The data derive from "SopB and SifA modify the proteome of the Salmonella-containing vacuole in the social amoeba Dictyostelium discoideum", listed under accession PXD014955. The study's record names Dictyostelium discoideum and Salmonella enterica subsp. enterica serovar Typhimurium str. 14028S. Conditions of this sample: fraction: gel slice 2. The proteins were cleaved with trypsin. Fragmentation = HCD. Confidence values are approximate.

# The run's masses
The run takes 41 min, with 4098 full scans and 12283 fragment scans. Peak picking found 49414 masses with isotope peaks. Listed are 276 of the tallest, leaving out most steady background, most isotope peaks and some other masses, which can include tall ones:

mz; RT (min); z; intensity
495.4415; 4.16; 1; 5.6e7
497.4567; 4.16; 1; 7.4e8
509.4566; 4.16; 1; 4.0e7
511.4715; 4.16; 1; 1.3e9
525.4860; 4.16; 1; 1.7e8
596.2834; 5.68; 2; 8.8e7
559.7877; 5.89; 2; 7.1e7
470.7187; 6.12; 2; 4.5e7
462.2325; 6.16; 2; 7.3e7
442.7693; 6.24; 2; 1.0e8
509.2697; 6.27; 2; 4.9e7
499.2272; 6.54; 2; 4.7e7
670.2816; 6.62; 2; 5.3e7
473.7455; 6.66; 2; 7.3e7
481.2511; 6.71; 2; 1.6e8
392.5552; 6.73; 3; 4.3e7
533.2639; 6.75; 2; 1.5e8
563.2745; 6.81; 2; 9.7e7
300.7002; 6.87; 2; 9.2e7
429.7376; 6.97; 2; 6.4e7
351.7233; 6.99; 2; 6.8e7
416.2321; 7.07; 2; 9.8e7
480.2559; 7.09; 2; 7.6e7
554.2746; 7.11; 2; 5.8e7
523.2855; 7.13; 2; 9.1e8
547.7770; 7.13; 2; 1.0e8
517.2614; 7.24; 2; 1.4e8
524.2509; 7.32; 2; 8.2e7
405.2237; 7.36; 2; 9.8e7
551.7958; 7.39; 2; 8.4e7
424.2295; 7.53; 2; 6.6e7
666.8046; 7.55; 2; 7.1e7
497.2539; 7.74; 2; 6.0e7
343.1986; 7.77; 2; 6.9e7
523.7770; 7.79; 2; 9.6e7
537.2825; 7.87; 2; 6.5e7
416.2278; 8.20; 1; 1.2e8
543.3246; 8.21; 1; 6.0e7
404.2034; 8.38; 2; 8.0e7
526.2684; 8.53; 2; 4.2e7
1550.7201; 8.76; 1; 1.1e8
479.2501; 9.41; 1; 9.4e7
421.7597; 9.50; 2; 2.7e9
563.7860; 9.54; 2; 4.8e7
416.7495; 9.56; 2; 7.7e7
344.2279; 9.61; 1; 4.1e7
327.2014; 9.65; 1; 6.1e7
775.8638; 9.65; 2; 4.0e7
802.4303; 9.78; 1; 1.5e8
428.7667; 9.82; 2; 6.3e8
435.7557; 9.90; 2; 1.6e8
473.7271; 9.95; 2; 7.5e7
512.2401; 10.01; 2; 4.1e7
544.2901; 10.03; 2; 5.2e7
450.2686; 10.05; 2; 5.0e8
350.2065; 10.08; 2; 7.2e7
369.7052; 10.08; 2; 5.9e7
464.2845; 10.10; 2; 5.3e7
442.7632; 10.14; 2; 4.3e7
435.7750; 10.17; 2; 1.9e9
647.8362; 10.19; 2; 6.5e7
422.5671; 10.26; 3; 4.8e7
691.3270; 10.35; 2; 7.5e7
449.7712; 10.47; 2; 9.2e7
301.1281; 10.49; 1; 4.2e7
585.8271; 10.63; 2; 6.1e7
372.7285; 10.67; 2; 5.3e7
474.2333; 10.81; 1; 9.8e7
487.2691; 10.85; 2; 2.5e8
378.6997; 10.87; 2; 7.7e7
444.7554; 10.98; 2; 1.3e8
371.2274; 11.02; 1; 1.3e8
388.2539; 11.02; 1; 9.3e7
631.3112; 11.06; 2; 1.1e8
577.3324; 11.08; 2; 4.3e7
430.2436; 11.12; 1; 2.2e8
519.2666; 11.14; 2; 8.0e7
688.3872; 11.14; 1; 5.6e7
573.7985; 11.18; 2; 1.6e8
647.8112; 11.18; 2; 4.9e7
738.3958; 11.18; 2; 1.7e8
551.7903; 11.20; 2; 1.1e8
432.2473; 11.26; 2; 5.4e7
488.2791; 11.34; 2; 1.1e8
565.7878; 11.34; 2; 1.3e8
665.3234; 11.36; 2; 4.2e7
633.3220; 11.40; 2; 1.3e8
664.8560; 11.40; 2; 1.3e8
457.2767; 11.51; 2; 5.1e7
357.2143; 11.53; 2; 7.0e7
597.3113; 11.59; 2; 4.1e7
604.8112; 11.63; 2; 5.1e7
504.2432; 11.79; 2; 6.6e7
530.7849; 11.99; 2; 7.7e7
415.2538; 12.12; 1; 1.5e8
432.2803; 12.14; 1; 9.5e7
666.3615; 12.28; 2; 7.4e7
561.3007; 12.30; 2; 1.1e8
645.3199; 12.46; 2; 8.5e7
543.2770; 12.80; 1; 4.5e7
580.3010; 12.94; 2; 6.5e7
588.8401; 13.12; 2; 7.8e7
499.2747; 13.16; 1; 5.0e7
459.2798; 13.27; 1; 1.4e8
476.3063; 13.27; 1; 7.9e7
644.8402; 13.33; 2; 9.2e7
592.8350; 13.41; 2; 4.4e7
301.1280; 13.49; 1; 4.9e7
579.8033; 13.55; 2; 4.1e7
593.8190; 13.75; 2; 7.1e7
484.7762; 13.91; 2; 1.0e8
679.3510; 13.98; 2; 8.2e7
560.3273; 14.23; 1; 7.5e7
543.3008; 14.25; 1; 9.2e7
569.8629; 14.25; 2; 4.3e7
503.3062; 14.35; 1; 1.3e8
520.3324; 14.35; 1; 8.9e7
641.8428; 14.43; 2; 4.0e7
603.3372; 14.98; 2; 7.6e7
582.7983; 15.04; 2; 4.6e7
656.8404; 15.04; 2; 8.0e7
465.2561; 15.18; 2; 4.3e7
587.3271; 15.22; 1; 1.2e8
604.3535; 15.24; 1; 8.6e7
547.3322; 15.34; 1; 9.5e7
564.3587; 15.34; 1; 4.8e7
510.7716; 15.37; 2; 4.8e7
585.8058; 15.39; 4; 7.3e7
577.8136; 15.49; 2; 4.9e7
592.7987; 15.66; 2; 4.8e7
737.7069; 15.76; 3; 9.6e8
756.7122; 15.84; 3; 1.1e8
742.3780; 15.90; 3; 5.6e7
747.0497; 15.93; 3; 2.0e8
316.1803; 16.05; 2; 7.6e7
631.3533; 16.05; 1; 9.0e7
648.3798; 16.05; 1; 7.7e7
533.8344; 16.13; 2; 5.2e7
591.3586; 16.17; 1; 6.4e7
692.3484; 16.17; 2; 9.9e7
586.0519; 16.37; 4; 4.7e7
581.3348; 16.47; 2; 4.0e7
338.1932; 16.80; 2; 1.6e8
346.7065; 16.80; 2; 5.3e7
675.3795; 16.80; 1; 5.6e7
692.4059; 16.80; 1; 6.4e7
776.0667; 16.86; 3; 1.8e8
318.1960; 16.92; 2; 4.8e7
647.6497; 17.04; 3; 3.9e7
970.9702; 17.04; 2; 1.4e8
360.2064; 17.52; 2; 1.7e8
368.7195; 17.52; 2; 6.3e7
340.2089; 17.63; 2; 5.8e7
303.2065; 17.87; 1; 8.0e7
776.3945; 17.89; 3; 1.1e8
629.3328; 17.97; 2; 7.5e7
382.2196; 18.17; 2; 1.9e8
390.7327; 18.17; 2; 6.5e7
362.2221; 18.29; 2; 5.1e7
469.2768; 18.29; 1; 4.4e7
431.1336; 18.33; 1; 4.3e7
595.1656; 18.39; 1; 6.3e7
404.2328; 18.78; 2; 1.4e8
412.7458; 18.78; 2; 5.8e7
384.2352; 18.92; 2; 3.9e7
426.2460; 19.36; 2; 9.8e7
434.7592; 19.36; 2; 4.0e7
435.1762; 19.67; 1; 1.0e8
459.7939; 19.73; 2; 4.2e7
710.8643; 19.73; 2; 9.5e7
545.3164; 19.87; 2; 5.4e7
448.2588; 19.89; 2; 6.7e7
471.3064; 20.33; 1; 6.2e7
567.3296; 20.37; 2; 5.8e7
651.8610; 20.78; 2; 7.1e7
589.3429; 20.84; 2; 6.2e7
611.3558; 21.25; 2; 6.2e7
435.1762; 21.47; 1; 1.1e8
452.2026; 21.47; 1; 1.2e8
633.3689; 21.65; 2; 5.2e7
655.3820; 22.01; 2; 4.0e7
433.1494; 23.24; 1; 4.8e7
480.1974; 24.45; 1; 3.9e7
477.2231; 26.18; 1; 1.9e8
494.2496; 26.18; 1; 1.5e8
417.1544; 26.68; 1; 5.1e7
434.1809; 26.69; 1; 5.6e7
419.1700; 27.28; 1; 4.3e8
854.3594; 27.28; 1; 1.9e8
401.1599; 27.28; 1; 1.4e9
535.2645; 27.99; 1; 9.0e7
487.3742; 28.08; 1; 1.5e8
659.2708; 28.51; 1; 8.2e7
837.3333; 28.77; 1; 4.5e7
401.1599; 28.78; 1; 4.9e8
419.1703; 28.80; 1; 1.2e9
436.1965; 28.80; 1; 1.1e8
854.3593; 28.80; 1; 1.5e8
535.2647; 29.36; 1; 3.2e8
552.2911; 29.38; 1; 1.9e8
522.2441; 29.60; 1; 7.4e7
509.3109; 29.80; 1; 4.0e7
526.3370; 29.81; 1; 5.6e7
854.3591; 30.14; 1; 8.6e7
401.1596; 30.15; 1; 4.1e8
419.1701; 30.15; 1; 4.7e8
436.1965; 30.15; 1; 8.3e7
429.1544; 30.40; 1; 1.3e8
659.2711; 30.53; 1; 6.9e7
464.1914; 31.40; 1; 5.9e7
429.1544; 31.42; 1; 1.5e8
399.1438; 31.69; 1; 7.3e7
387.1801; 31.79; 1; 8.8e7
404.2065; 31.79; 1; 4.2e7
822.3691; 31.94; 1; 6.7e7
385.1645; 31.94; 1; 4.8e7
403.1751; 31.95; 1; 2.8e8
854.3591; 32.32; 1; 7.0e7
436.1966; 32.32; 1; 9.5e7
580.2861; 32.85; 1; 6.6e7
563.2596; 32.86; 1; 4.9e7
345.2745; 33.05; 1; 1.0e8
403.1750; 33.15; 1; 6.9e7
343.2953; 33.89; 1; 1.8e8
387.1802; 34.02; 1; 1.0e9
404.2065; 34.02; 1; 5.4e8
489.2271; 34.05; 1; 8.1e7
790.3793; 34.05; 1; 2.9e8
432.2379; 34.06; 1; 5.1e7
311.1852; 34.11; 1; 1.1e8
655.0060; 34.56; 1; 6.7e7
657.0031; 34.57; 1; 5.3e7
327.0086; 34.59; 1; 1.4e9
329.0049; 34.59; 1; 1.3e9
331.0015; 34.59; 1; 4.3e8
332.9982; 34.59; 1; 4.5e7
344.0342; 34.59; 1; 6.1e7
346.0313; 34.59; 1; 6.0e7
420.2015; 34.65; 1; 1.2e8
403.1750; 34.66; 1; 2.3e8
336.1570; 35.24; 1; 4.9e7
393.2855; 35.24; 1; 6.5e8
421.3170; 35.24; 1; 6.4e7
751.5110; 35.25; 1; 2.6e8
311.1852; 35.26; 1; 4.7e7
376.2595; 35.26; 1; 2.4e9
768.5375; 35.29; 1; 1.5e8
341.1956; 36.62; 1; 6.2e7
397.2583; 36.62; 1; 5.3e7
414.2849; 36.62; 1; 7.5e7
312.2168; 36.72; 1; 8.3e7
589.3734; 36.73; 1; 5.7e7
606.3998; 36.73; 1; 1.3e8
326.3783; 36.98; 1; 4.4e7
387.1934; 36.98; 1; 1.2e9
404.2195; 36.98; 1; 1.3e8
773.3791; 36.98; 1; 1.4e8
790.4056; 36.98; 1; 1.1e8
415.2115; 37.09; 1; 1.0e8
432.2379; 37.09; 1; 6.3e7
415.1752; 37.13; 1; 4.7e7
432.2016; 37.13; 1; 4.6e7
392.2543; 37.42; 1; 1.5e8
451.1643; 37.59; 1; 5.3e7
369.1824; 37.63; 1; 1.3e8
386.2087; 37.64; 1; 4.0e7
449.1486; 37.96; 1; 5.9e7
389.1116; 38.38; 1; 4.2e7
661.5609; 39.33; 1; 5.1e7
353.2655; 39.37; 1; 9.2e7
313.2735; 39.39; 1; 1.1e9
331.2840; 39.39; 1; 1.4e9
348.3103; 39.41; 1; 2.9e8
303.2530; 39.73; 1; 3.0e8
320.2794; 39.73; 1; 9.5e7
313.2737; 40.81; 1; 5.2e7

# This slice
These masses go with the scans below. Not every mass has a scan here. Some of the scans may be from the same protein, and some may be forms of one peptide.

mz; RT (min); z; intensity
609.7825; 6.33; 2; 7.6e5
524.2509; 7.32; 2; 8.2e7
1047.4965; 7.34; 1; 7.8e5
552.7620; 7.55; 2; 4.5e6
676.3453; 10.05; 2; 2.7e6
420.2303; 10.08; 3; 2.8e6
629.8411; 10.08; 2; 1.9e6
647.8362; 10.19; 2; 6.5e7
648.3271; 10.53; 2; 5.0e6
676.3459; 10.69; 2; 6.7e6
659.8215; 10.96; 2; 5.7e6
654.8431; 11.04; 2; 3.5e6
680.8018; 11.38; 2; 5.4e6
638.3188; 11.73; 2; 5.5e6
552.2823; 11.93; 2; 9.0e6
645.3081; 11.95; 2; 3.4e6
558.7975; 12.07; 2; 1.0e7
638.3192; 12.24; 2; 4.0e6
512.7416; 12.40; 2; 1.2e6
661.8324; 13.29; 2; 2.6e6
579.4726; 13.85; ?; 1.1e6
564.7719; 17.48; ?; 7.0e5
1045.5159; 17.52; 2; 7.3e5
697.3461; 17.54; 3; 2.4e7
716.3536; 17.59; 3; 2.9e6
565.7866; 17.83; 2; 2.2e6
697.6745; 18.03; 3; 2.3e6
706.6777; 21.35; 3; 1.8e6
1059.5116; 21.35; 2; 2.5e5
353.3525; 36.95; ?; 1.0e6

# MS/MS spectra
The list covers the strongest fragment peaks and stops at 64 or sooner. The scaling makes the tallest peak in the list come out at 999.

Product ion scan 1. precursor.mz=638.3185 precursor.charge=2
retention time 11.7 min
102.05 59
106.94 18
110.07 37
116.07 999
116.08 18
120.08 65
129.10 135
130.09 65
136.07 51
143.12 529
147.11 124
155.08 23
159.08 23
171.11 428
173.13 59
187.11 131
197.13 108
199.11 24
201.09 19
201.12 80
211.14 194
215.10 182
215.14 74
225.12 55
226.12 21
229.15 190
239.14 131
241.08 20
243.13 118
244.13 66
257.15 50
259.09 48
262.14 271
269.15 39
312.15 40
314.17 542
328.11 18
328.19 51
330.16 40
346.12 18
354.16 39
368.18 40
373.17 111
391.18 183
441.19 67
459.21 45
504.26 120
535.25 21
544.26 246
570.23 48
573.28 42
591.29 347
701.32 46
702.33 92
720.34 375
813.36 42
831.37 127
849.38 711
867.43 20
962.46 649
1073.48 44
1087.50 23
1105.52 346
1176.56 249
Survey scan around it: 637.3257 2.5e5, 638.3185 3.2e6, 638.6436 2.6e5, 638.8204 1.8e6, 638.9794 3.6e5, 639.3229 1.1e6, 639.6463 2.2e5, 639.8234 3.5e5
Putative peptide: VAE[+14.0157]LEESLEDK
Reliability: good, 90%
What each peak is: Imm-E 102.05, y(1)-H2O 129.10, y(1)-NH3 130.09, a(2) 143.12, y(1) 147.11, b(2) 171.11, internal-SL-CO 173.13, internal-AE[+14.0157]-CO 187.11, internal-SL 201.12, internal-AE[+14.0157] 215.10, internal-LE-CO 215.14, internal-LE-H2O 225.12, internal-E[+14.0157]L-CO 229.15, internal-E[+14.0157]L-H2O 239.14, internal-EE-H2O 241.08, internal-LE 243.13, y(2)-H2O 244.13, internal-E[+14.0157]L 257.15, internal-EE 259.09, y(2) 262.14, internal-ESL-H2O 312.15, b(3) 314.17, internal-EES-H2O 328.11, internal-AE[+14.0157]L 328.19, internal-ESL 330.16, internal-EES 346.12, y(3)-H2O 373.17, y(3) 391.18, internal-LEES 459.21, y(4) 504.26, y(9)-H2O^2+ 544.26, y(5)-H2O 573.28, y(5) 591.29, y(6)-H2O 702.33, y(6) 720.34, y(7)-H2O 831.37, y(7) 849.38, y(8) 962.46, y(9) 1105.52, y(10) 1176.56

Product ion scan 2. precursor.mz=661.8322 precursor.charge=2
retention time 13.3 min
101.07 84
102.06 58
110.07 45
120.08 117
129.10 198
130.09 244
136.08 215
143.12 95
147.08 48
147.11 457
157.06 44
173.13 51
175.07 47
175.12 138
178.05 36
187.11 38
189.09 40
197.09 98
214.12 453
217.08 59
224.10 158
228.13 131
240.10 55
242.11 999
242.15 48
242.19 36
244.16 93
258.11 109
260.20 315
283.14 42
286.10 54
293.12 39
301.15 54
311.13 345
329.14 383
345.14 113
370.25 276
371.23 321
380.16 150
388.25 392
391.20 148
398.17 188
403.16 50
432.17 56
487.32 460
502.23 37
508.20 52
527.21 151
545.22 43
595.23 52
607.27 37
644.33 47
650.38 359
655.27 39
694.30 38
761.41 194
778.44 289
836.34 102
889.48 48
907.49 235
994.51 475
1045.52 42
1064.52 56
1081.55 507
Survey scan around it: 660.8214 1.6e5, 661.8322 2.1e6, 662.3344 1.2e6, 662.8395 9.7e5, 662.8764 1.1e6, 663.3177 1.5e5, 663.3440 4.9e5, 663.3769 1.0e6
Putative peptide: [+27.9949]-NVSSEQYVQIK
Reliability: good, 90%
What each peak is: Imm-Q 101.07, Imm-E 102.06, y(1)-H2O 129.10, y(1)-NH3 130.09, Imm-Y 136.08, internal-SS-CO 147.08, y(1) 147.11, internal-SS-H2O 157.06, internal-SS 175.07, internal-VS 187.11, internal-SE-CO 189.09, a(2) 214.12, internal-SE 217.08, b(2)-H2O 224.10, internal-VQ 228.13, internal-EQ-H2O 240.10, b(2) 242.11, internal-QI 242.15, y(2)-H2O 242.19, internal-EQ 258.11, y(2) 260.20, a(3) 301.15, b(3)-H2O 311.13, b(3) 329.14, internal-SEQ 345.14, y(3)-H2O 370.25, y(3)-NH3 371.23, y(3) 388.25, internal-QYV 391.20, b(4)-H2O 398.17, internal-SSEQ 432.17, y(4) 487.32, internal-SEQY 508.20, b(5)-H2O 527.21, b(5) 545.22, y(5) 650.38, y(6)-NH3 761.41, y(6) 778.44, b(7) 836.34, y(7)-H2O 889.48, y(7) 907.49, y(8) 994.51, y(9)-NH3 1064.52, y(9) 1081.55

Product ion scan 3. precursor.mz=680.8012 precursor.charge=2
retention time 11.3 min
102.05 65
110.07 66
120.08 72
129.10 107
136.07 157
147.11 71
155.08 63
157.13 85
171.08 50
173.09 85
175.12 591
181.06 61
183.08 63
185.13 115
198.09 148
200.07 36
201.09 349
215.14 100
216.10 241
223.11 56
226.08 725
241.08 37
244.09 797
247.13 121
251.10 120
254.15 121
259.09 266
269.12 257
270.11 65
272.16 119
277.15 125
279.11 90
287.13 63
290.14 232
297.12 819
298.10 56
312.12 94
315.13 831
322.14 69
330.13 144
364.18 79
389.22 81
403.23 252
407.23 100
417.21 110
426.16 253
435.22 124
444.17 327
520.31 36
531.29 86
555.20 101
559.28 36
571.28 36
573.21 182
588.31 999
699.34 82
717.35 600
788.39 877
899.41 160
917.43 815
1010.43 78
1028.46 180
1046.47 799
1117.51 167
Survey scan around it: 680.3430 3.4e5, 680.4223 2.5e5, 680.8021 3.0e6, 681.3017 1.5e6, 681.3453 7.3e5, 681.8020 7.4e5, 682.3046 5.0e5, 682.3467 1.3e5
Putative peptide: [+27.9949]-NTAEEAEGQLDR
Reliability: good, 85%
What each peak is: Imm-E 102.05, internal-TA-H2O 155.08, internal-TA 173.09, y(1) 175.12, internal-AE-H2O 183.08, internal-AE 201.09, a(2) 216.10, b(2)-H2O 226.08, internal-EE-H2O 241.08, b(2) 244.09, internal-EE 259.09, a(3) 287.13, y(2) 290.14, b(3)-H2O 297.12, b(3)-NH3 298.10, internal-AEE-H2O 312.12, b(3) 315.13, internal-AEE 330.13, y(3) 403.23, b(4)-H2O 426.16, b(4) 444.17, y(4) 531.29, b(5)-H2O 555.20, y(5)-NH3 571.28, b(5) 573.21, y(5) 588.31, y(6)-H2O 699.34, y(6) 717.35, y(7) 788.39, y(8)-H2O 899.41, y(8) 917.43, y(9)-H2O 1028.46, y(9) 1046.47, y(10) 1117.51

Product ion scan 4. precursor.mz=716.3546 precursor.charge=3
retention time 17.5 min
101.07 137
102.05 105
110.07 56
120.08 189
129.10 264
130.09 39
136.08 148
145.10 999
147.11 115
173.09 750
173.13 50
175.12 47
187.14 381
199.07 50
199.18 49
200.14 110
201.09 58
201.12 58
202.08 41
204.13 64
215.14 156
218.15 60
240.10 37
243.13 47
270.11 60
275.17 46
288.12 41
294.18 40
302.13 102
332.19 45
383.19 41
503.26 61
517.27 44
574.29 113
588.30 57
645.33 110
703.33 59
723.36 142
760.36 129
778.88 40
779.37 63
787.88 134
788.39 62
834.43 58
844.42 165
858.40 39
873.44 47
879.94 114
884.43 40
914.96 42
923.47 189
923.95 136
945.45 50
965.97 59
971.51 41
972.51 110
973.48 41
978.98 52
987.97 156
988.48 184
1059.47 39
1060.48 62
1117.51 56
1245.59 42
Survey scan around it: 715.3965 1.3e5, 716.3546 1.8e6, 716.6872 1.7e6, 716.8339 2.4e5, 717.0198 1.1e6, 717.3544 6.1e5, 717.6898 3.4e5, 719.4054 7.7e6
Putative peptide: unknown

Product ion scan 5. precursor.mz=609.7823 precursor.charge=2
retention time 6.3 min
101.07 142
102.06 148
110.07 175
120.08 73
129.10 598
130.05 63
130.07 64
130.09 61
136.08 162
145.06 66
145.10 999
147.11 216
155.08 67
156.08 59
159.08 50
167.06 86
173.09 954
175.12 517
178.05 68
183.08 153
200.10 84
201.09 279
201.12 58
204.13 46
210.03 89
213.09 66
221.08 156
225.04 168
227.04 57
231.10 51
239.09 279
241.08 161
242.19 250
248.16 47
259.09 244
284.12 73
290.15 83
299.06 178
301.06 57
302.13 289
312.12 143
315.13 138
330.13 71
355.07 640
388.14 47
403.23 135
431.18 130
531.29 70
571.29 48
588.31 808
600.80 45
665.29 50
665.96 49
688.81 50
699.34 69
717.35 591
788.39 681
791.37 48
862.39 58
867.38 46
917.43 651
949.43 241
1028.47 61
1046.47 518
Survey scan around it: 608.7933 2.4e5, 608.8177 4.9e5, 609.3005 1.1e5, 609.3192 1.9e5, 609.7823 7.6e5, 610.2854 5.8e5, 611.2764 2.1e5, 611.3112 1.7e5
Relative to scan 3, the neutral mass is about 142.04 Da lighter. Shared peaks include scan 3's y(2), y(3), y(4), y(5), y(6), y(7), y(8) and y(9). Moved by the same mass: that scan's b(3) to 173.09 (b(2) here), b(4) to 302.13 (b(3) here), b(5) to 431.18 (b(4) here).
Putative peptide: TAEEAEGQLDR
Reliability: firm, 99%
What each peak is: Imm-Q 101.07, Imm-E 102.06, a(2) 145.10, b(2)-H2O 155.08, b(2) 173.09, y(1) 175.12, internal-AE-H2O 183.08, internal-AE 201.09, internal-EE-CO 231.10, internal-EE-H2O 241.08, internal-EE 259.09, b(3)-H2O 284.12, y(2) 290.15, b(3) 302.13, internal-AEE-H2O 312.12, internal-EGQ 315.13, internal-AEE 330.13, y(3) 403.23, b(4) 431.18, y(4) 531.29, y(5)-NH3 571.29, y(5) 588.31, y(6)-H2O 699.34, y(6) 717.35, y(7) 788.39, y(8) 917.43, y(9)-H2O 1028.47, y(9) 1046.47

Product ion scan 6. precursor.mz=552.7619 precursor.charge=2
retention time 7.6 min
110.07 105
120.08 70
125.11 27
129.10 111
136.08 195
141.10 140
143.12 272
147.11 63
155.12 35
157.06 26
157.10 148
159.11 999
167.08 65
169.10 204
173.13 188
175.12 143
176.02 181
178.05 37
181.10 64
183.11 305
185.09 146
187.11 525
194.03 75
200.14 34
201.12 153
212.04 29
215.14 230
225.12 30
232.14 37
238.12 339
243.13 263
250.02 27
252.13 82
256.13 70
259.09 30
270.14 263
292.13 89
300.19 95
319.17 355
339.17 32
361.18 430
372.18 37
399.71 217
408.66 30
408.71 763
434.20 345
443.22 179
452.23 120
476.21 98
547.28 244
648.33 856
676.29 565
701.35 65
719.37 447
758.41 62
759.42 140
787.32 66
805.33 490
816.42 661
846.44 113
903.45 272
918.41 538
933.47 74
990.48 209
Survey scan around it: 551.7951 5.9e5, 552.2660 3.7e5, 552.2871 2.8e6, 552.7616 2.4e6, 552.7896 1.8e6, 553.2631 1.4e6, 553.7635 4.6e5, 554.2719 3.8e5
Putative peptide: SVLEEADE[+57.0215]R
Reliability: fair, 75%
What each peak is: a(2) 159.11, b(2)-H2O 169.10, y(1) 175.12, b(2) 187.11, b(3) 300.19, y(2) 361.18, internal-LEE 372.18, y(3) 476.21, y(5) 676.29, y(6)-H2O 787.32, y(6) 805.33, y(7) 918.41

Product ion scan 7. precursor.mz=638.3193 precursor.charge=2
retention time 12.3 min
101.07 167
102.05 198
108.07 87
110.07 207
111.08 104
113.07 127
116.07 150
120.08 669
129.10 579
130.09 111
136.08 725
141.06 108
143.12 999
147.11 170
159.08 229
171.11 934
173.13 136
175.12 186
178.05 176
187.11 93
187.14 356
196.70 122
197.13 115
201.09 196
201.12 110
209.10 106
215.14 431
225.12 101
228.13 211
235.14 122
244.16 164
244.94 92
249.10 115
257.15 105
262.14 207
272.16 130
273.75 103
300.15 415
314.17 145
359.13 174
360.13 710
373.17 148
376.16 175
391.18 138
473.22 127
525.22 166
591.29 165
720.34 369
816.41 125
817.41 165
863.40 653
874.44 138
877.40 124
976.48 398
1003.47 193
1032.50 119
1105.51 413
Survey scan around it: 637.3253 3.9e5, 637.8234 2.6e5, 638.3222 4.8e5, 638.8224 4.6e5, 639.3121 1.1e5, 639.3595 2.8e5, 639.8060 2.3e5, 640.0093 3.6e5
Same precursor as scan 1. A modification may sit on another residue here, which would move the fragments between the two sites. Recurring here: that scan's b(2), y(1), y(2), y(3), y(5), y(6) and y(9).
Putative peptide: VAELE[+14.0157]ESLEDK
Reliability: good, 90%
What each peak is: Imm-E 102.05, y(1)-H2O 129.10, y(1)-NH3 130.09, a(2) 143.12, y(1) 147.11, b(2) 171.11, y(2) 262.14, a(3) 272.16, b(3) 300.15, internal-AEL 314.17, y(3)-H2O 373.17, y(3) 391.18, y(5) 591.29, y(6) 720.34, y(7) 863.40, y(8) 976.48, y(9) 1105.51

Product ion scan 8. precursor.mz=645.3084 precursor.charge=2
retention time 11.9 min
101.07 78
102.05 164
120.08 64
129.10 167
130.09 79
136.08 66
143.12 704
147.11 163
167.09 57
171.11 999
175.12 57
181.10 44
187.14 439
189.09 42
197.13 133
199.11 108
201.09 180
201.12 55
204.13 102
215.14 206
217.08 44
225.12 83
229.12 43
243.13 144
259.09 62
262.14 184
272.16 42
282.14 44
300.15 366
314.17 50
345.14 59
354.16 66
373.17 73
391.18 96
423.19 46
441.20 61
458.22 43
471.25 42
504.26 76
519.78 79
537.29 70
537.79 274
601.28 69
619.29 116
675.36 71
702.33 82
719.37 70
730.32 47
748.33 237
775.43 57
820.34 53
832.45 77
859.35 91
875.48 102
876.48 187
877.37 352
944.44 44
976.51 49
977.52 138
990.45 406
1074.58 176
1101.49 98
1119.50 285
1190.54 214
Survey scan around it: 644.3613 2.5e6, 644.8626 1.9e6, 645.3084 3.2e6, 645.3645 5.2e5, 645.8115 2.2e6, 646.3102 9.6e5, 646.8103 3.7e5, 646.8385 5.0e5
Against scan 7, this peptide measures about 13.98 Da heavier. Recurring here: scan 7's b(2), b(3), y(1), y(2) and y(3). Moved by the same mass: scan 7's y(7) to 877.37, y(8) to 990.45, y(9) to 1119.50.
Putative peptide: VAELEES[+27.9949]LEDK
Reliability: good, 90%
What each peak is: Imm-E 102.05, y(1)-H2O 129.10, y(1)-NH3 130.09, a(2) 143.12, y(1) 147.11, b(2) 171.11, internal-AE 201.09, internal-S[+27.9949]L-CO 201.12, internal-EL-CO 215.14, internal-EL-H2O 225.12, internal-S[+27.9949]L 229.12, internal-EL 243.13, internal-EE 259.09, y(2) 262.14, a(3) 272.16, b(3)-H2O 282.14, b(3) 300.15, internal-AEL 314.17, y(3)-H2O 373.17, y(3) 391.18, y(4) 504.26, y(5)-H2O 601.28, y(5) 619.29, y(6)-H2O 730.32, y(6) 748.33, y(7) 877.37, y(8) 990.45, y(9)-H2O 1101.49, y(9) 1119.50, y(10) 1190.54

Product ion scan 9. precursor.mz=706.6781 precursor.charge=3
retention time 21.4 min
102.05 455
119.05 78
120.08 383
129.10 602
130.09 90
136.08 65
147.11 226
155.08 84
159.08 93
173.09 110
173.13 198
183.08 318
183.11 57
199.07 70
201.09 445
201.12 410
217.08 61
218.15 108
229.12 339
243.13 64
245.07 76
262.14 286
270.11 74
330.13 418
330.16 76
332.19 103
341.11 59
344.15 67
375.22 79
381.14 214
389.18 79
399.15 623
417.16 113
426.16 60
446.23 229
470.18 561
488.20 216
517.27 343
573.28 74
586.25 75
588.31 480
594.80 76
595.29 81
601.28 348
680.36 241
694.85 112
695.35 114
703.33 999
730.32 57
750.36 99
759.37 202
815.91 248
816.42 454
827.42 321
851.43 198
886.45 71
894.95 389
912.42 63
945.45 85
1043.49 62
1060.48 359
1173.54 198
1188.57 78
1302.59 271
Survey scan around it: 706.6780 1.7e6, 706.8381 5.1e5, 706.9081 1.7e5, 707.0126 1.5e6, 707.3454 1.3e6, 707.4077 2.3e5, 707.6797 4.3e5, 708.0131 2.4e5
Putative peptide: [+27.9949]-TAESALESLKDEIDAANNAK
Reliability: good, 85%
What each peak is: a(1) 102.05, y(1)-H2O 129.10, y(1)-NH3 130.09, y(1) 147.11, internal-SA 159.08, a(2) 173.09, b(2)-H2O 183.08, internal-ES-H2O 199.07, b(2) 201.09, y(2)-NH3 201.12, internal-ES 217.08, y(2) 218.15, internal-ID 229.12, internal-LE 243.13, internal-DE 245.07, b(3) 330.13, internal-LES 330.16, y(3) 332.19, b(4)-H2O 399.15, b(4) 417.16, y(4) 446.23, b(5)-H2O 470.18, b(5) 488.20, y(5) 517.27, a(6) 573.28, y(6) 588.31, y(11)^2+ 594.80, y(11)^2+ isotope 595.29, b(6) 601.28, y(13)^2+ 694.85, y(13)^2+ isotope 695.35, y(7) 703.33, b(7) 730.32, y(14)-H2O^2+ 750.36, y(14)^2+ 759.37, y(15)^2+ 815.91, y(8) 816.42, y(16)^2+ 851.43, y(17)-NH3^2+ 886.45, y(17)^2+ 894.95, b(9)-H2O 912.42, y(9) 945.45, y(10) 1060.48, b(11) 1173.54, y(11) 1188.57, b(12) 1302.59

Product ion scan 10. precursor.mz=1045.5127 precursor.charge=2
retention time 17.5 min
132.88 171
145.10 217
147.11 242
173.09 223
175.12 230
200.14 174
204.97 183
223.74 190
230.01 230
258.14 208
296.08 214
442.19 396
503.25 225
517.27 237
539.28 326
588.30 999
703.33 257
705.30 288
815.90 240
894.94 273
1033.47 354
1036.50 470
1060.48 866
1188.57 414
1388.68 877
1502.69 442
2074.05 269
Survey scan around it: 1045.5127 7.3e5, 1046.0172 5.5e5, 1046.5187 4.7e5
Compared with scan 9, this peptide measures about 28.00 Da lighter. Recurring here: that scan's y(1), y(5), y(6), y(7), y(10), y(11), y(15)^2+ and y(17)^2+. Moved by the same mass: that scan's b(2) to 173.09.
Putative peptide: TAESALESLKDEIDAANNAK
Reliability: good, 90%
What each peak is: a(2) 145.10, y(1) 147.11, b(2) 173.09, y(2)-H2O 200.14, b(5)-H2O 442.19, y(5) 517.27, y(6) 588.30, y(7) 703.33, y(15)^2+ 815.90, y(17)^2+ 894.94, prec-H2O^2+ 1036.50, y(10) 1060.48, y(11) 1188.57, y(13) 1388.68, b(14) 1502.69

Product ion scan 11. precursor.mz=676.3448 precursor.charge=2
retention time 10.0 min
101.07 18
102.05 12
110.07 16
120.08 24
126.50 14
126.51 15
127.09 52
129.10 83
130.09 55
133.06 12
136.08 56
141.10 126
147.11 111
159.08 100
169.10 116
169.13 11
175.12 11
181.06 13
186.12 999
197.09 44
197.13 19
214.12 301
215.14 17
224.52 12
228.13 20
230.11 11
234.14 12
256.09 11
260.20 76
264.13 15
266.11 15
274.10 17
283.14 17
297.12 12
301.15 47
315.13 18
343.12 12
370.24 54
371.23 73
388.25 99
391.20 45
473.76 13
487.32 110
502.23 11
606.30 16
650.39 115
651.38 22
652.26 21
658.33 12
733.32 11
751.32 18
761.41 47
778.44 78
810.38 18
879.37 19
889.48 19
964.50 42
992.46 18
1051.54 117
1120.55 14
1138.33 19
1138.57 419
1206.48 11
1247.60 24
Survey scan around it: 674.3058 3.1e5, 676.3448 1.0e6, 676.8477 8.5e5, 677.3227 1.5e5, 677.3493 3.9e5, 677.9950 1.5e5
Against scan 2, the neutral mass is about 29.03 Da heavier. Recurring here: that scan's y(1), y(2), y(3), y(4), y(5) and y(6).
Putative peptide: NVSSE[+57.0215]QYVQIK
Reliability: good, 90%
What each peak is: Imm-Q 101.07, y(1)-H2O 129.10, y(1)-NH3 130.09, Imm-Y 136.08, y(1) 147.11, a(2) 186.12, b(2)-NH3 197.09, b(2) 214.12, internal-VQ 228.13, internal-SE[+57.0215]-H2O 256.09, y(2) 260.20, internal-SE[+57.0215] 274.10, b(3)-H2O 283.14, internal-E[+57.0215]Q-H2O 297.12, b(3) 301.15, internal-E[+57.0215]Q 315.13, y(3)-H2O 370.24, y(3)-NH3 371.23, y(3) 388.25, internal-QYV 391.20, y(7)-H2O^2+ 473.76, y(4) 487.32, y(5) 650.39, y(6)-NH3 761.41, y(6) 778.44, y(7) 964.50, y(8) 1051.54, y(9)-H2O 1120.55, y(9) 1138.57

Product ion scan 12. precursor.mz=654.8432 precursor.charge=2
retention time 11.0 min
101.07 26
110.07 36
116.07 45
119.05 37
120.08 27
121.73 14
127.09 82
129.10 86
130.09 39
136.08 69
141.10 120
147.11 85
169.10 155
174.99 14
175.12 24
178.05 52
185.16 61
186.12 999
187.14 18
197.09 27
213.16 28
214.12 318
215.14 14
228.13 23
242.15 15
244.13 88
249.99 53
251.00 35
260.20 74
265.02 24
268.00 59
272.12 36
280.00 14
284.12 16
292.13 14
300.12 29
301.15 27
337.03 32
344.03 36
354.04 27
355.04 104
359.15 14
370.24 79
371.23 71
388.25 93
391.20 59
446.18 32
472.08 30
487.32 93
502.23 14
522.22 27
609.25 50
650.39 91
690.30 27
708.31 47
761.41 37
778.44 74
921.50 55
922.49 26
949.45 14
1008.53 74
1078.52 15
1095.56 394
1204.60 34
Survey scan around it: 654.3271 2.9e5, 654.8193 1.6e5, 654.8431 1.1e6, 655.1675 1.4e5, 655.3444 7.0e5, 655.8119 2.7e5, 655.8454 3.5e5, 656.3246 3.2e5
Compared with scan 11, the neutral mass is about 43.00 Da lighter. Shared peaks include that scan's b(2), b(3), y(1), y(2), y(3), y(4), y(5) and y(6). Moved by the same mass: scan 11's y(7) to 921.50, y(8) to 1008.53, y(9) to 1095.56.
Putative peptide: NVSSE[+14.0157]QYVQIK
Reliability: good, 90%
What each peak is: Imm-Q 101.07, y(1)-H2O 129.10, y(1)-NH3 130.09, Imm-Y 136.08, y(1) 147.11, a(2) 186.12, b(2)-NH3 197.09, b(2) 214.12, internal-VQ 228.13, internal-QI 242.15, internal-E[+14.0157]Q-CO 244.13, y(2) 260.20, internal-E[+14.0157]Q 272.12, b(3)-NH3 284.12, internal-QY 292.13, b(3) 301.15, internal-SE[+14.0157]Q 359.15, y(3)-H2O 370.24, y(3)-NH3 371.23, y(3) 388.25, internal-QYV 391.20, internal-SSE[+14.0157]Q 446.18, y(4) 487.32, internal-SE[+14.0157]QY 522.22, y(5) 650.39, y(6)-NH3 761.41, y(6) 778.44, y(7) 921.50, y(8) 1008.53, y(9) 1095.56

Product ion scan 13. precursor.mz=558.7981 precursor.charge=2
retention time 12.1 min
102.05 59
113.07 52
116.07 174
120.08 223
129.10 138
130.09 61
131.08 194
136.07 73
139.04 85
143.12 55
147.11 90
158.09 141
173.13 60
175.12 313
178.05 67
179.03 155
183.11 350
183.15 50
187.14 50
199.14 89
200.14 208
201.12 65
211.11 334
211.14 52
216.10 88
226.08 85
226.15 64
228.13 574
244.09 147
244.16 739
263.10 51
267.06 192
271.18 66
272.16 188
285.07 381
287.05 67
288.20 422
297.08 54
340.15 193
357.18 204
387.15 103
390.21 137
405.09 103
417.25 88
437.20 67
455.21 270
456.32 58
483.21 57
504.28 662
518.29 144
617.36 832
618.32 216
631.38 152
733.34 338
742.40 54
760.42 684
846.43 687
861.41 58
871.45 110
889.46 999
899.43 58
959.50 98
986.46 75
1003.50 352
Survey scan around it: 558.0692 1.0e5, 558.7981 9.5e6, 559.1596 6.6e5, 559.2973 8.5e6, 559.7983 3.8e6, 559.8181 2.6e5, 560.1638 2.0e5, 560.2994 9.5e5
Putative peptide: LNEE[+14.0157]LSELR
Reliability: good, 85%
What each peak is: Imm-E 102.05, y(1)-NH3 158.09, internal-LS-CO 173.13, y(1) 175.12, internal-LS-H2O 183.11, a(2) 200.14, internal-LS 201.12, b(2)-NH3 211.11, internal-NE-CO 216.10, internal-NE-H2O 226.08, b(2) 228.13, internal-NE 244.09, y(2)-NH3 271.18, y(2) 288.20, b(3)-NH3 340.15, b(3) 357.18, internal-NEE[+14.0157] 387.15, b(4)-NH3 483.21, y(4) 504.28, y(5) 617.36, y(6)-H2O 742.40, y(6) 760.42, y(7)-H2O 871.45, y(7) 889.46, y(8) 1003.50

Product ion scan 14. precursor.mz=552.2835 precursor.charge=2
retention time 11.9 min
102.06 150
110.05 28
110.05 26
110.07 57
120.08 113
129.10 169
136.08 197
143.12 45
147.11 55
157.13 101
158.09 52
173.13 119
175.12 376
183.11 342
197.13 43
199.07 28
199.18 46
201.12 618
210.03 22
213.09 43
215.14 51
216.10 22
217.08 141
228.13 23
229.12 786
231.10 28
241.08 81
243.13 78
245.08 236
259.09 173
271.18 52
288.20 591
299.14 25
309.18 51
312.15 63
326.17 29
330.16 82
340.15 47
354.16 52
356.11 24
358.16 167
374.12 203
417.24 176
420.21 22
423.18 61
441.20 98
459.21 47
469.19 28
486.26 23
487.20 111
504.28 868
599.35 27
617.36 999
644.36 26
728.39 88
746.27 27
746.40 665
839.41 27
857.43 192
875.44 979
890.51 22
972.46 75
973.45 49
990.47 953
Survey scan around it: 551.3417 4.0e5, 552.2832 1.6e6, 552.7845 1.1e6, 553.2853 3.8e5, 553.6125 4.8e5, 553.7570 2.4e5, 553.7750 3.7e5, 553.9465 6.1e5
Relative to scan 13, this peptide measures about 13.03 Da lighter. Recurring here: that scan's y(1), y(2), y(4) and y(5). Shifted by that mass: scan 13's y(8) to 990.47.
Putative peptide: LN[+0.9840]EELSELR
Reliability: firm, 99%
What each peak is: Imm-E 102.06, y(1)-NH3 158.09, y(1) 175.12, internal-SE-H2O 199.07, a(2) 201.12, internal-EL-CO 215.14, internal-SE 217.08, b(2) 229.12, internal-EE-CO 231.10, internal-EE-H2O 241.08, internal-EL 243.13, internal-N[+0.9840]E 245.08, internal-EE 259.09, y(2)-NH3 271.18, y(2) 288.20, y(5)^2+ 309.18, a(3) 330.16, b(3)-H2O 340.15, internal-N[+0.9840]EE-H2O 356.11, b(3) 358.16, internal-N[+0.9840]EE 374.12, y(3) 417.24, internal-EELS 459.21, b(4)-H2O 469.19, y(4)-H2O 486.26, y(4) 504.28, y(5)-H2O 599.35, y(5) 617.36, y(6)-H2O 728.39, y(6) 746.40, y(7)-H2O 857.43, y(7) 875.44, y(8)-H2O 972.46, y(8)-NH3 973.45, y(8) 990.47

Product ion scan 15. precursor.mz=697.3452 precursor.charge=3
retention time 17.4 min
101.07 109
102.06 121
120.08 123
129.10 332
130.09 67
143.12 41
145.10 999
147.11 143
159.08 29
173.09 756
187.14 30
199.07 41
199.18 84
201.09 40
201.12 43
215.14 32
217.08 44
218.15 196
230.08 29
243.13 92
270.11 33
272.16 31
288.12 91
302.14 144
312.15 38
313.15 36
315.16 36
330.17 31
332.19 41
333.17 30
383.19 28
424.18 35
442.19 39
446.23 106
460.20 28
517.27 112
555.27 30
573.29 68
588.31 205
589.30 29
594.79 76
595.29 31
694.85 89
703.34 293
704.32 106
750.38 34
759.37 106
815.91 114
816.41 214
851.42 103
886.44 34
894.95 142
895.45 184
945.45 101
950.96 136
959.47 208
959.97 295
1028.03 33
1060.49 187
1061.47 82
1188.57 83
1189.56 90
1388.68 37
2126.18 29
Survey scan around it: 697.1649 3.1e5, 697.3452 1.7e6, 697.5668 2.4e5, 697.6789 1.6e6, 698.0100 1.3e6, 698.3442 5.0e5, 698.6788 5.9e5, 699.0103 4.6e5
Same neutral mass as scan 10, at another charge and at about the same time. Recurring here: scan 10's y(5), y(6), y(7), y(10), y(11), y(13), y(15)^2+ and y(17)^2+.
Putative peptide: TAESALESLKDEIDAANNAK
Reliability: firm, 99%
What each peak is: Imm-E 102.06, y(1)-H2O 129.10, y(1)-NH3 130.09, a(2) 145.10, y(1) 147.11, internal-SA 159.08, b(2) 173.09, internal-ES-H2O 199.07, internal-AE 201.09, y(2)-NH3 201.12, internal-LE-CO 215.14, internal-ES 217.08, y(2) 218.15, internal-LE 243.13, internal-AES-H2O 270.11, internal-SAL 272.16, internal-AES 288.12, b(3) 302.14, internal-LES-H2O 312.15, y(3)-NH3 315.16, internal-LES 330.17, y(3) 332.19, b(5)-H2O 442.19, y(4) 446.23, b(5) 460.20, y(5) 517.27, b(6)-H2O 555.27, b(6) 573.29, y(6) 588.31, y(11)^2+ 594.79, y(13)^2+ 694.85, y(7) 703.34, y(14)-H2O^2+ 750.38, y(14)^2+ 759.37, y(15)^2+ 815.91, y(8) 816.41, y(16)^2+ 851.42, y(17)-NH3^2+ 886.44, y(17)^2+ 894.95, y(9) 945.45, y(18)-NH3^2+ 950.96, y(18)^2+ 959.47, y(18)^2+ isotope 959.97, y(10) 1060.49, y(11) 1188.57, y(11) isotope 1189.56, y(13) 1388.68

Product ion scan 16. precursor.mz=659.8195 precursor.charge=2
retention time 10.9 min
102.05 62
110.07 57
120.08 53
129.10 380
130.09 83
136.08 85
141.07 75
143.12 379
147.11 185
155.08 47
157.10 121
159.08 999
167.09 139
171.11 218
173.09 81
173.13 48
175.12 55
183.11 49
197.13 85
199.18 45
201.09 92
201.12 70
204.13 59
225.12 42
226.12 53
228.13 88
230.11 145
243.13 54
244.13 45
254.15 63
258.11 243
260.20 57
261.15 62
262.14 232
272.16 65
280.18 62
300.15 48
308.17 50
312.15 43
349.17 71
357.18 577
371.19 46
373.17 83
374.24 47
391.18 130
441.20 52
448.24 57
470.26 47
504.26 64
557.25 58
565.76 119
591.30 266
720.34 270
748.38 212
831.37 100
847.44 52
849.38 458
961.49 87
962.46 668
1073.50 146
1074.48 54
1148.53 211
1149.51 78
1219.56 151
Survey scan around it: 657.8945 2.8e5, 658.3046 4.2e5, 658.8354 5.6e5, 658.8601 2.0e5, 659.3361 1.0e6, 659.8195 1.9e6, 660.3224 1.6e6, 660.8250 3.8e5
Compared with scan 8, the neutral mass is about 29.02 Da heavier. Recurring here: that scan's b(2), y(1), y(2), y(3) and y(4). Moved by the same mass: scan 8's y(9) to 1148.53, y(10) to 1219.56.
Putative peptide: VAE[+57.0215]LEESLEDK
Reliability: tentative, 60%
Also possible: [+57.0215]-VAELEESLEDK, speculative, 25%
These differ only in where the modification sits.
What each peak is under the best match: Imm-E 102.05, y(1)-H2O 129.10, y(1)-NH3 130.09, a(2) 143.12, y(1) 147.11, b(2) 171.11, internal-SL-CO 173.13, internal-SL-H2O 183.11, internal-SL 201.12, internal-LE-H2O 225.12, internal-AE[+57.0215]-CO 230.11, internal-LE 243.13, y(2)-H2O 244.13, internal-AE[+57.0215] 258.11, y(2) 262.14, internal-E[+57.0215]L-CO 272.16, internal-E[+57.0215]L 300.15, b(3) 357.18, internal-AE[+57.0215]L 371.19, y(3)-H2O 373.17, y(3) 391.18, b(4) 470.26, y(4) 504.26, y(9)-H2O^2+ 565.76, y(5) 591.30, y(6) 720.34, y(7)-H2O 831.37, y(7) 849.38, y(8) 962.46, y(9) 1148.53, y(10) 1219.56

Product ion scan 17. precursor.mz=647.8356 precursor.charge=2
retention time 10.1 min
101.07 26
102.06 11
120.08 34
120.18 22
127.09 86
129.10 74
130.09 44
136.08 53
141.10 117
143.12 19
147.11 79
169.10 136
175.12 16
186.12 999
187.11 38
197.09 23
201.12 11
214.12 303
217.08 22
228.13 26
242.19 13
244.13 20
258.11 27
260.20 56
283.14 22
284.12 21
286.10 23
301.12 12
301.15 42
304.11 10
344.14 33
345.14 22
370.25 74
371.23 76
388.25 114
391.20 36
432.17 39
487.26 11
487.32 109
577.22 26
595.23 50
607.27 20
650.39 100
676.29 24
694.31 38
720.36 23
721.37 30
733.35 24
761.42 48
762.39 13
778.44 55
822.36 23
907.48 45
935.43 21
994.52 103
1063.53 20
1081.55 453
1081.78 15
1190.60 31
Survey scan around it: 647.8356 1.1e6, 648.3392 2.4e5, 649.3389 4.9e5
Compared with scan 11, this peptide measures about 57.02 Da lighter. Shared peaks include that scan's b(2), b(3), y(1), y(2), y(3), y(4), y(5) and y(6). Moved by the same mass: that scan's y(7) to 907.48, y(8) to 994.52, y(9) to 1081.55.
Putative peptide: NVSSEQYVQIK
Reliability: firm, 99%
What each peak is: Imm-Q 101.07, Imm-E 102.06, y(1)-H2O 129.10, y(1)-NH3 130.09, Imm-Y 136.08, y(1) 147.11, internal-VS-H2O 169.10, a(2) 186.12, internal-VS 187.11, b(2)-NH3 197.09, b(2) 214.12, internal-SE 217.08, internal-VQ 228.13, y(2)-H2O 242.19, internal-EQ 258.11, y(2) 260.20, b(3)-H2O 283.14, b(3)-NH3 284.12, internal-SSE-H2O 286.10, b(3) 301.15, internal-SSE 304.11, internal-SEQ 345.14, y(3)-H2O 370.25, y(3)-NH3 371.23, y(3) 388.25, internal-QYV 391.20, internal-SSEQ 432.17, y(4) 487.32, y(5) 650.39, y(6)-NH3 761.42, y(6) 778.44, y(7) 907.48, y(8) 994.52, y(9) 1081.55

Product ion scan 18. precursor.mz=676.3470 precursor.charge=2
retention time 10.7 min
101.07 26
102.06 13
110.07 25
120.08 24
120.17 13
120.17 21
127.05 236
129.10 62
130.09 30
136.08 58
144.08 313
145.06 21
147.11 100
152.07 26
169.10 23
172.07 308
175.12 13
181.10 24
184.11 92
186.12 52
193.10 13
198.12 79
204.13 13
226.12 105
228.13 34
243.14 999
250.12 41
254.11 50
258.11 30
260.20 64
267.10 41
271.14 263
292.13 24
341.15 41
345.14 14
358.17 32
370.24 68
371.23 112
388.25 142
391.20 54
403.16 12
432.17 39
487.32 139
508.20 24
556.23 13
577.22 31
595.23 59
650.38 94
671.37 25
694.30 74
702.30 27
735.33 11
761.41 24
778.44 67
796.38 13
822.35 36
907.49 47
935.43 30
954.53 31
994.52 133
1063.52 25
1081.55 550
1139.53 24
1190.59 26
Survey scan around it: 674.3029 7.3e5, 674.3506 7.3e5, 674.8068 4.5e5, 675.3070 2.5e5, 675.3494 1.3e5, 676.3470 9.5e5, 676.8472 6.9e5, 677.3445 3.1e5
The same precursor as scan 11. A modification may sit on another residue here, which would move the fragments between the two sites. The peaks in common include that scan's y(1), y(2), y(3), y(4), y(5) and y(6).
Putative peptide: [+57.0215]-NVSSEQYVQIK
Reliability: good, 85%
What each peak is: Imm-Q 101.07, Imm-E 102.06, y(1)-H2O 129.10, y(1)-NH3 130.09, Imm-Y 136.08, a(1) 144.08, y(1) 147.11, b(1) 172.07, internal-VQ 228.13, a(2) 243.14, b(2)-NH3 254.11, internal-EQ 258.11, y(2) 260.20, b(2) 271.14, internal-QY 292.13, b(3)-NH3 341.15, internal-SEQ 345.14, b(3) 358.17, y(3)-H2O 370.24, y(3)-NH3 371.23, y(3) 388.25, internal-QYV 391.20, internal-SSEQ 432.17, y(4) 487.32, internal-SEQY 508.20, b(5)-H2O 556.23, y(5) 650.38, b(6) 702.30, y(6)-NH3 761.41, y(6) 778.44, y(7) 907.49, y(8) 994.52, y(9) 1081.55

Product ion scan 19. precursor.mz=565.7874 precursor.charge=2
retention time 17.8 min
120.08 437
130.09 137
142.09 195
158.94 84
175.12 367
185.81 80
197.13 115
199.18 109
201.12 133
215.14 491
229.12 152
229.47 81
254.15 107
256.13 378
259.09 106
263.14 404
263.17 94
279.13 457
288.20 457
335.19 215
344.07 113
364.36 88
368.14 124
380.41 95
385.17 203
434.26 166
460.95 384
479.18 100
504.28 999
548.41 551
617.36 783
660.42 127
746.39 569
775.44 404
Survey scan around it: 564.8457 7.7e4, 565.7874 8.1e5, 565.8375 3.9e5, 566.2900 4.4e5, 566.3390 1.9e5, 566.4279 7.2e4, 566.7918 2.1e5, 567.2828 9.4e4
Relative to scan 13, this peptide measures about 13.98 Da heavier. Recurring here: scan 13's y(1), y(2), y(4) and y(5).
Putative peptide: [+27.9949]-LNEELSELR
Reliability: good, 90%
What each peak is: b(1) 142.09, y(1) 175.12, internal-LS 201.12, b(2) 256.13, y(2) 288.20, b(3)-NH3 368.14, b(3) 385.17, y(4) 504.28, y(5) 617.36, y(6) 746.39

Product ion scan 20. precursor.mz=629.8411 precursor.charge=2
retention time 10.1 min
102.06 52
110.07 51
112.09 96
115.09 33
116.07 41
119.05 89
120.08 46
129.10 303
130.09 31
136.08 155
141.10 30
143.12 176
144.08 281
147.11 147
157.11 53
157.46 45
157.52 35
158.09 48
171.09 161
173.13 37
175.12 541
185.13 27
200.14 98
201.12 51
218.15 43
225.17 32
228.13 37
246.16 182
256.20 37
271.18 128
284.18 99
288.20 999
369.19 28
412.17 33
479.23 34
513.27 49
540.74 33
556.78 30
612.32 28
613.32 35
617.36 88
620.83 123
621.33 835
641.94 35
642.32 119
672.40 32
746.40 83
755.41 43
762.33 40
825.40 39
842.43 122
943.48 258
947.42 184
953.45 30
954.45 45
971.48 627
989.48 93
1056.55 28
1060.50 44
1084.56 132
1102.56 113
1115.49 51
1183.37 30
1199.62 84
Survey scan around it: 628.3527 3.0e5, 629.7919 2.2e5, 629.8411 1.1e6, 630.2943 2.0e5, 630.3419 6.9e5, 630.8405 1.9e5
Compared with scan 19, the neutral mass is about 128.11 Da heavier. Shared peaks include that scan's y(1), y(2), y(5) and y(6). Moved by the same mass: scan 19's b(3) to 513.27 (b(4) here).
Putative peptide: RLNEELSELR
Reliability: firm, 99%
What each peak is: Imm-E 102.06, Imm-R-NH3 112.09, y(1)-H2O 157.11, y(1)-NH3 158.09, internal-LS-CO 173.13, y(1) 175.12, internal-LN-CO 200.14, internal-LS 201.12, internal-LN 228.13, y(2)-NH3 271.18, y(2) 288.20, b(4) 513.27, y(5) 617.36, prec-H2O^2+ 620.83, prec-NH3^2+ 621.33, b(5) 642.32, y(6) 746.40, b(6) 755.41, b(7)-NH3 825.40, b(7) 842.43, a(8) 943.48, b(8)-H2O 953.45, b(8)-NH3 954.45, b(8) 971.48, y(8) 989.48, b(9) 1084.56, y(9) 1102.56

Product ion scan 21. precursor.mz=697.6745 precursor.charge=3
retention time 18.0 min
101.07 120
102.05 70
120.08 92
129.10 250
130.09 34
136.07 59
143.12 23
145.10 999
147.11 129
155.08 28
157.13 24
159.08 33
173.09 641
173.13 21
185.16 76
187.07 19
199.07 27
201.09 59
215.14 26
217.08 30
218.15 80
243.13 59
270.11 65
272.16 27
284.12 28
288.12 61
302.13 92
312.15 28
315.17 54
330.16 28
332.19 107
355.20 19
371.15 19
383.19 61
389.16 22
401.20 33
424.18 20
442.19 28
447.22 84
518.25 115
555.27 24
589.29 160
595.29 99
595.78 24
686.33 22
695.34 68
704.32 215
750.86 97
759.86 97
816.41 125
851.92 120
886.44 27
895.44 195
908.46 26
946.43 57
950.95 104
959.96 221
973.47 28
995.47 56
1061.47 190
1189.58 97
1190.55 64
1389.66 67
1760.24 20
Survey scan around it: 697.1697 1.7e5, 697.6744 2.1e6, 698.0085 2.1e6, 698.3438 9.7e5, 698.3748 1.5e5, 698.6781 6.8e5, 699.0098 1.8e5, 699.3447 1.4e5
Relative to scan 15, this peptide measures about 0.99 Da heavier. Shared peaks include scan 15's b(2), b(3), y(1), y(2) and y(3). Moved by the same mass: scan 15's y(4) to 447.22, y(5) to 518.25, y(6) to 589.29, y(7) to 704.32, y(9) to 946.43.
Putative peptide: TAESALESLKDEIDAAN[+0.9840]NAK
Reliability: good, 95%
What each peak is: Imm-E 102.05, y(1)-H2O 129.10, y(1)-NH3 130.09, a(2) 145.10, y(1) 147.11, b(2)-H2O 155.08, internal-SA 159.08, b(2) 173.09, internal-DA 187.07, internal-ES-H2O 199.07, internal-AE 201.09, internal-LE-CO 215.14, internal-ES 217.08, y(2) 218.15, internal-LE 243.13, internal-AES-H2O 270.11, internal-SAL 272.16, b(3)-H2O 284.12, internal-AES 288.12, b(3) 302.13, internal-LES-H2O 312.15, y(3)-NH3 315.17, internal-LES 330.16, y(3) 332.19, b(4)-H2O 371.15, b(4) 389.16, internal-ESAL 401.20, b(5)-H2O 442.19, y(4) 447.22, y(5) 518.25, b(6)-H2O 555.27, y(6) 589.29, y(11)^2+ 595.29, y(13)-H2O^2+ 686.33, y(13)^2+ 695.34, y(7) 704.32, y(14)-H2O^2+ 750.86, y(14)^2+ 759.86, y(15)^2+ 816.41, y(16)^2+ 851.92, y(17)-H2O^2+ 886.44, y(17)^2+ 895.44, y(9) 946.43, y(18)-H2O^2+ 950.95, y(18)^2+ 959.96, y(19)^2+ 995.47, y(10) 1061.47, y(11) 1189.58, y(13) 1389.66

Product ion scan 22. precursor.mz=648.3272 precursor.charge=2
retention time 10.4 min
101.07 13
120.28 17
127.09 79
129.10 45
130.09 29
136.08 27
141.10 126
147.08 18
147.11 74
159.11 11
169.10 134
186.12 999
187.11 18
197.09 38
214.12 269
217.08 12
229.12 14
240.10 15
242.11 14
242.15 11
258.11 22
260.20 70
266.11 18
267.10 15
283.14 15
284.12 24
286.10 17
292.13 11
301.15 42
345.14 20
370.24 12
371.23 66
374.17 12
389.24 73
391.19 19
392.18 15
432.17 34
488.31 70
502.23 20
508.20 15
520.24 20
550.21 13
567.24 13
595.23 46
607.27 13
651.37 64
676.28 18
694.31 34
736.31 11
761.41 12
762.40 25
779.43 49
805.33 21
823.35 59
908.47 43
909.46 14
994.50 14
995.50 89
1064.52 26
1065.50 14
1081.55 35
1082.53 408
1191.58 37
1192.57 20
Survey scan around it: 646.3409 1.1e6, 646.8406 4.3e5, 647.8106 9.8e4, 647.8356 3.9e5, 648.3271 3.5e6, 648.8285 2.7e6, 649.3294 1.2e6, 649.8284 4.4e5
Relative to scan 17, this peptide measures about 0.98 Da heavier. Shared peaks include that scan's b(2), b(3), y(1) and y(2). Shifted by that mass: scan 17's y(3) to 389.24, y(4) to 488.31, y(5) to 651.37, y(6) to 779.43, y(7) to 908.47.
Putative peptide: NVSSEQYVQ[+0.9840]IK
Reliability: firm, 99%
What each peak is: Imm-Q 101.07, y(1)-H2O 129.10, y(1)-NH3 130.09, Imm-Y 136.08, y(1) 147.11, internal-VS-CO 159.11, internal-VS-H2O 169.10, a(2) 186.12, internal-VS 187.11, b(2)-NH3 197.09, b(2) 214.12, internal-SE 217.08, internal-VQ[+0.9840] 229.12, internal-EQ-H2O 240.10, internal-EQ 258.11, y(2) 260.20, b(3)-H2O 283.14, b(3)-NH3 284.12, internal-QY 292.13, b(3) 301.15, internal-SEQ 345.14, y(3)-H2O 371.23, y(3) 389.24, internal-QYV 391.19, internal-YVQ[+0.9840] 392.18, internal-SSEQ 432.17, y(4) 488.31, internal-SEQY 508.20, internal-EQYV 520.24, y(5) 651.37, y(6)-NH3 762.40, y(6) 779.43, y(7) 908.47, y(8) 995.50, y(9)-H2O 1064.52, y(9)-NH3 1065.50, y(9) 1082.53

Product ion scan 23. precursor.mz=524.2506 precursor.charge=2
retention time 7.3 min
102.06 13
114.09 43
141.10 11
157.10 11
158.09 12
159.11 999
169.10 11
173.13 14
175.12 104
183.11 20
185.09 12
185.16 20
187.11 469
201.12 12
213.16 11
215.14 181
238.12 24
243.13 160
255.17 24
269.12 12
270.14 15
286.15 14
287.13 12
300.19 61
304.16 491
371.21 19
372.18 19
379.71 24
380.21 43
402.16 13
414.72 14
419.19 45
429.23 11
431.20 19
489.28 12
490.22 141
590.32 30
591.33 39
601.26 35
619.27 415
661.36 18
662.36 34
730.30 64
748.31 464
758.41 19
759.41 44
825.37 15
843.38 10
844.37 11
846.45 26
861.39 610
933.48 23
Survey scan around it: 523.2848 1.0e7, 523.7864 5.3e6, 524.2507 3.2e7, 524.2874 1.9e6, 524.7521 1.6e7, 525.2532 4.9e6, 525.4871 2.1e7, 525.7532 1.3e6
Putative peptide: SVLEEADER
Reliability: firm, 99%
What each peak is: Imm-E 102.06, y(1)-NH3 158.09, a(2) 159.11, b(2)-H2O 169.10, y(1) 175.12, internal-VL-CO 185.16, b(2) 187.11, internal-VL 213.16, internal-LE-CO 215.14, internal-LE 243.13, y(2)-H2O 286.15, y(2)-NH3 287.13, b(3) 300.19, y(2) 304.16, internal-LEE 372.18, y(3)-NH3 402.16, y(3) 419.19, b(4) 429.23, y(7)^2+ 431.20, y(4) 490.22, y(5)-H2O 601.26, y(5) 619.27, y(6)-H2O 730.30, y(6) 748.31, y(7)-H2O 843.38, y(7)-NH3 844.37, y(7) 861.39
Probable second peptide in the scan: LSSPATLNSR/2 at m/z 523.29, with b(2) 201.12, y(4) 489.28, y(5) 590.32, y(6) 661.36, y(7) 758.41

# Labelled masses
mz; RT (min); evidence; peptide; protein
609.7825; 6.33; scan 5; TAEEAEGQLDR; mhcA
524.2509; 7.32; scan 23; SVLEEADER; mhcA
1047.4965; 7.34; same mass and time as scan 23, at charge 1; SVLEEADER; mhcA
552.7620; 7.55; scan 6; SVLEEADE[+57.0215]R (uncertain); mhcA, if the peptide is right
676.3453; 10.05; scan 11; NVSSE[+57.0215]QYVQIK; mhcA
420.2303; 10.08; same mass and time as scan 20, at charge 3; RLNEELSELR; mhcA
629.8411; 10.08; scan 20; RLNEELSELR; mhcA
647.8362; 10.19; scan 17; NVSSEQYVQIK; mhcA
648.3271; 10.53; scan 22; NVSSEQYVQ[+0.9840]IK; mhcA
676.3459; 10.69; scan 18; [+57.0215]-NVSSEQYVQIK; mhcA
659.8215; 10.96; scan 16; VAE[+57.0215]LEESLEDK (site uncertain); mhcA
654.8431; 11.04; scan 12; NVSSE[+14.0157]QYVQIK; mhcA
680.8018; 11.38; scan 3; [+27.9949]-NTAEEAEGQLDR; mhcA
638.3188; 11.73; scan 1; VAE[+14.0157]LEESLEDK; mhcA
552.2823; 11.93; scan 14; LN[+0.9840]EELSELR; mhcA
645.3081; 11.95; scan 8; VAELEES[+27.9949]LEDK; mhcA
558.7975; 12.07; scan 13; LNEE[+14.0157]LSELR; mhcA
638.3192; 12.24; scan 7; VAELE[+14.0157]ESLEDK; mhcA
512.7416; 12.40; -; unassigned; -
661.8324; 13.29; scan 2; [+27.9949]-NVSSEQYVQIK; mhcA
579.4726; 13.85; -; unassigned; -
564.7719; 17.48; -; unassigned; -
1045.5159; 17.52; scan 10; TAESALESLKDEIDAANNAK; mhcA
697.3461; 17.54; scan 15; TAESALESLKDEIDAANNAK; mhcA
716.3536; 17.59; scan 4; unassigned; -
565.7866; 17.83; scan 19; [+27.9949]-LNEELSELR; mhcA
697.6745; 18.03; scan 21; TAESALESLKDEIDAAN[+0.9840]NAK; mhcA
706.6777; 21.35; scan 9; [+27.9949]-TAESALESLKDEIDAANNAK; mhcA
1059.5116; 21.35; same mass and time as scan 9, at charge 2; [+27.9949]-TAESALESLKDEIDAANNAK; mhcA
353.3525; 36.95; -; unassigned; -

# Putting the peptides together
- Scans 1, 2, 3, 5, 7, 8, 9, 10, 11, 12, 13, 14, 15, 16, 17, 18, 19, 20, 21, 22 and 23: 8 peptides of Myosin-2 heavy chain (mhcA, P08799). These scans cover residues 1381-1392, 1444-1473, 1483-1502 and 1516-1526 of its 2116 residues. Scan 6 may belong here too.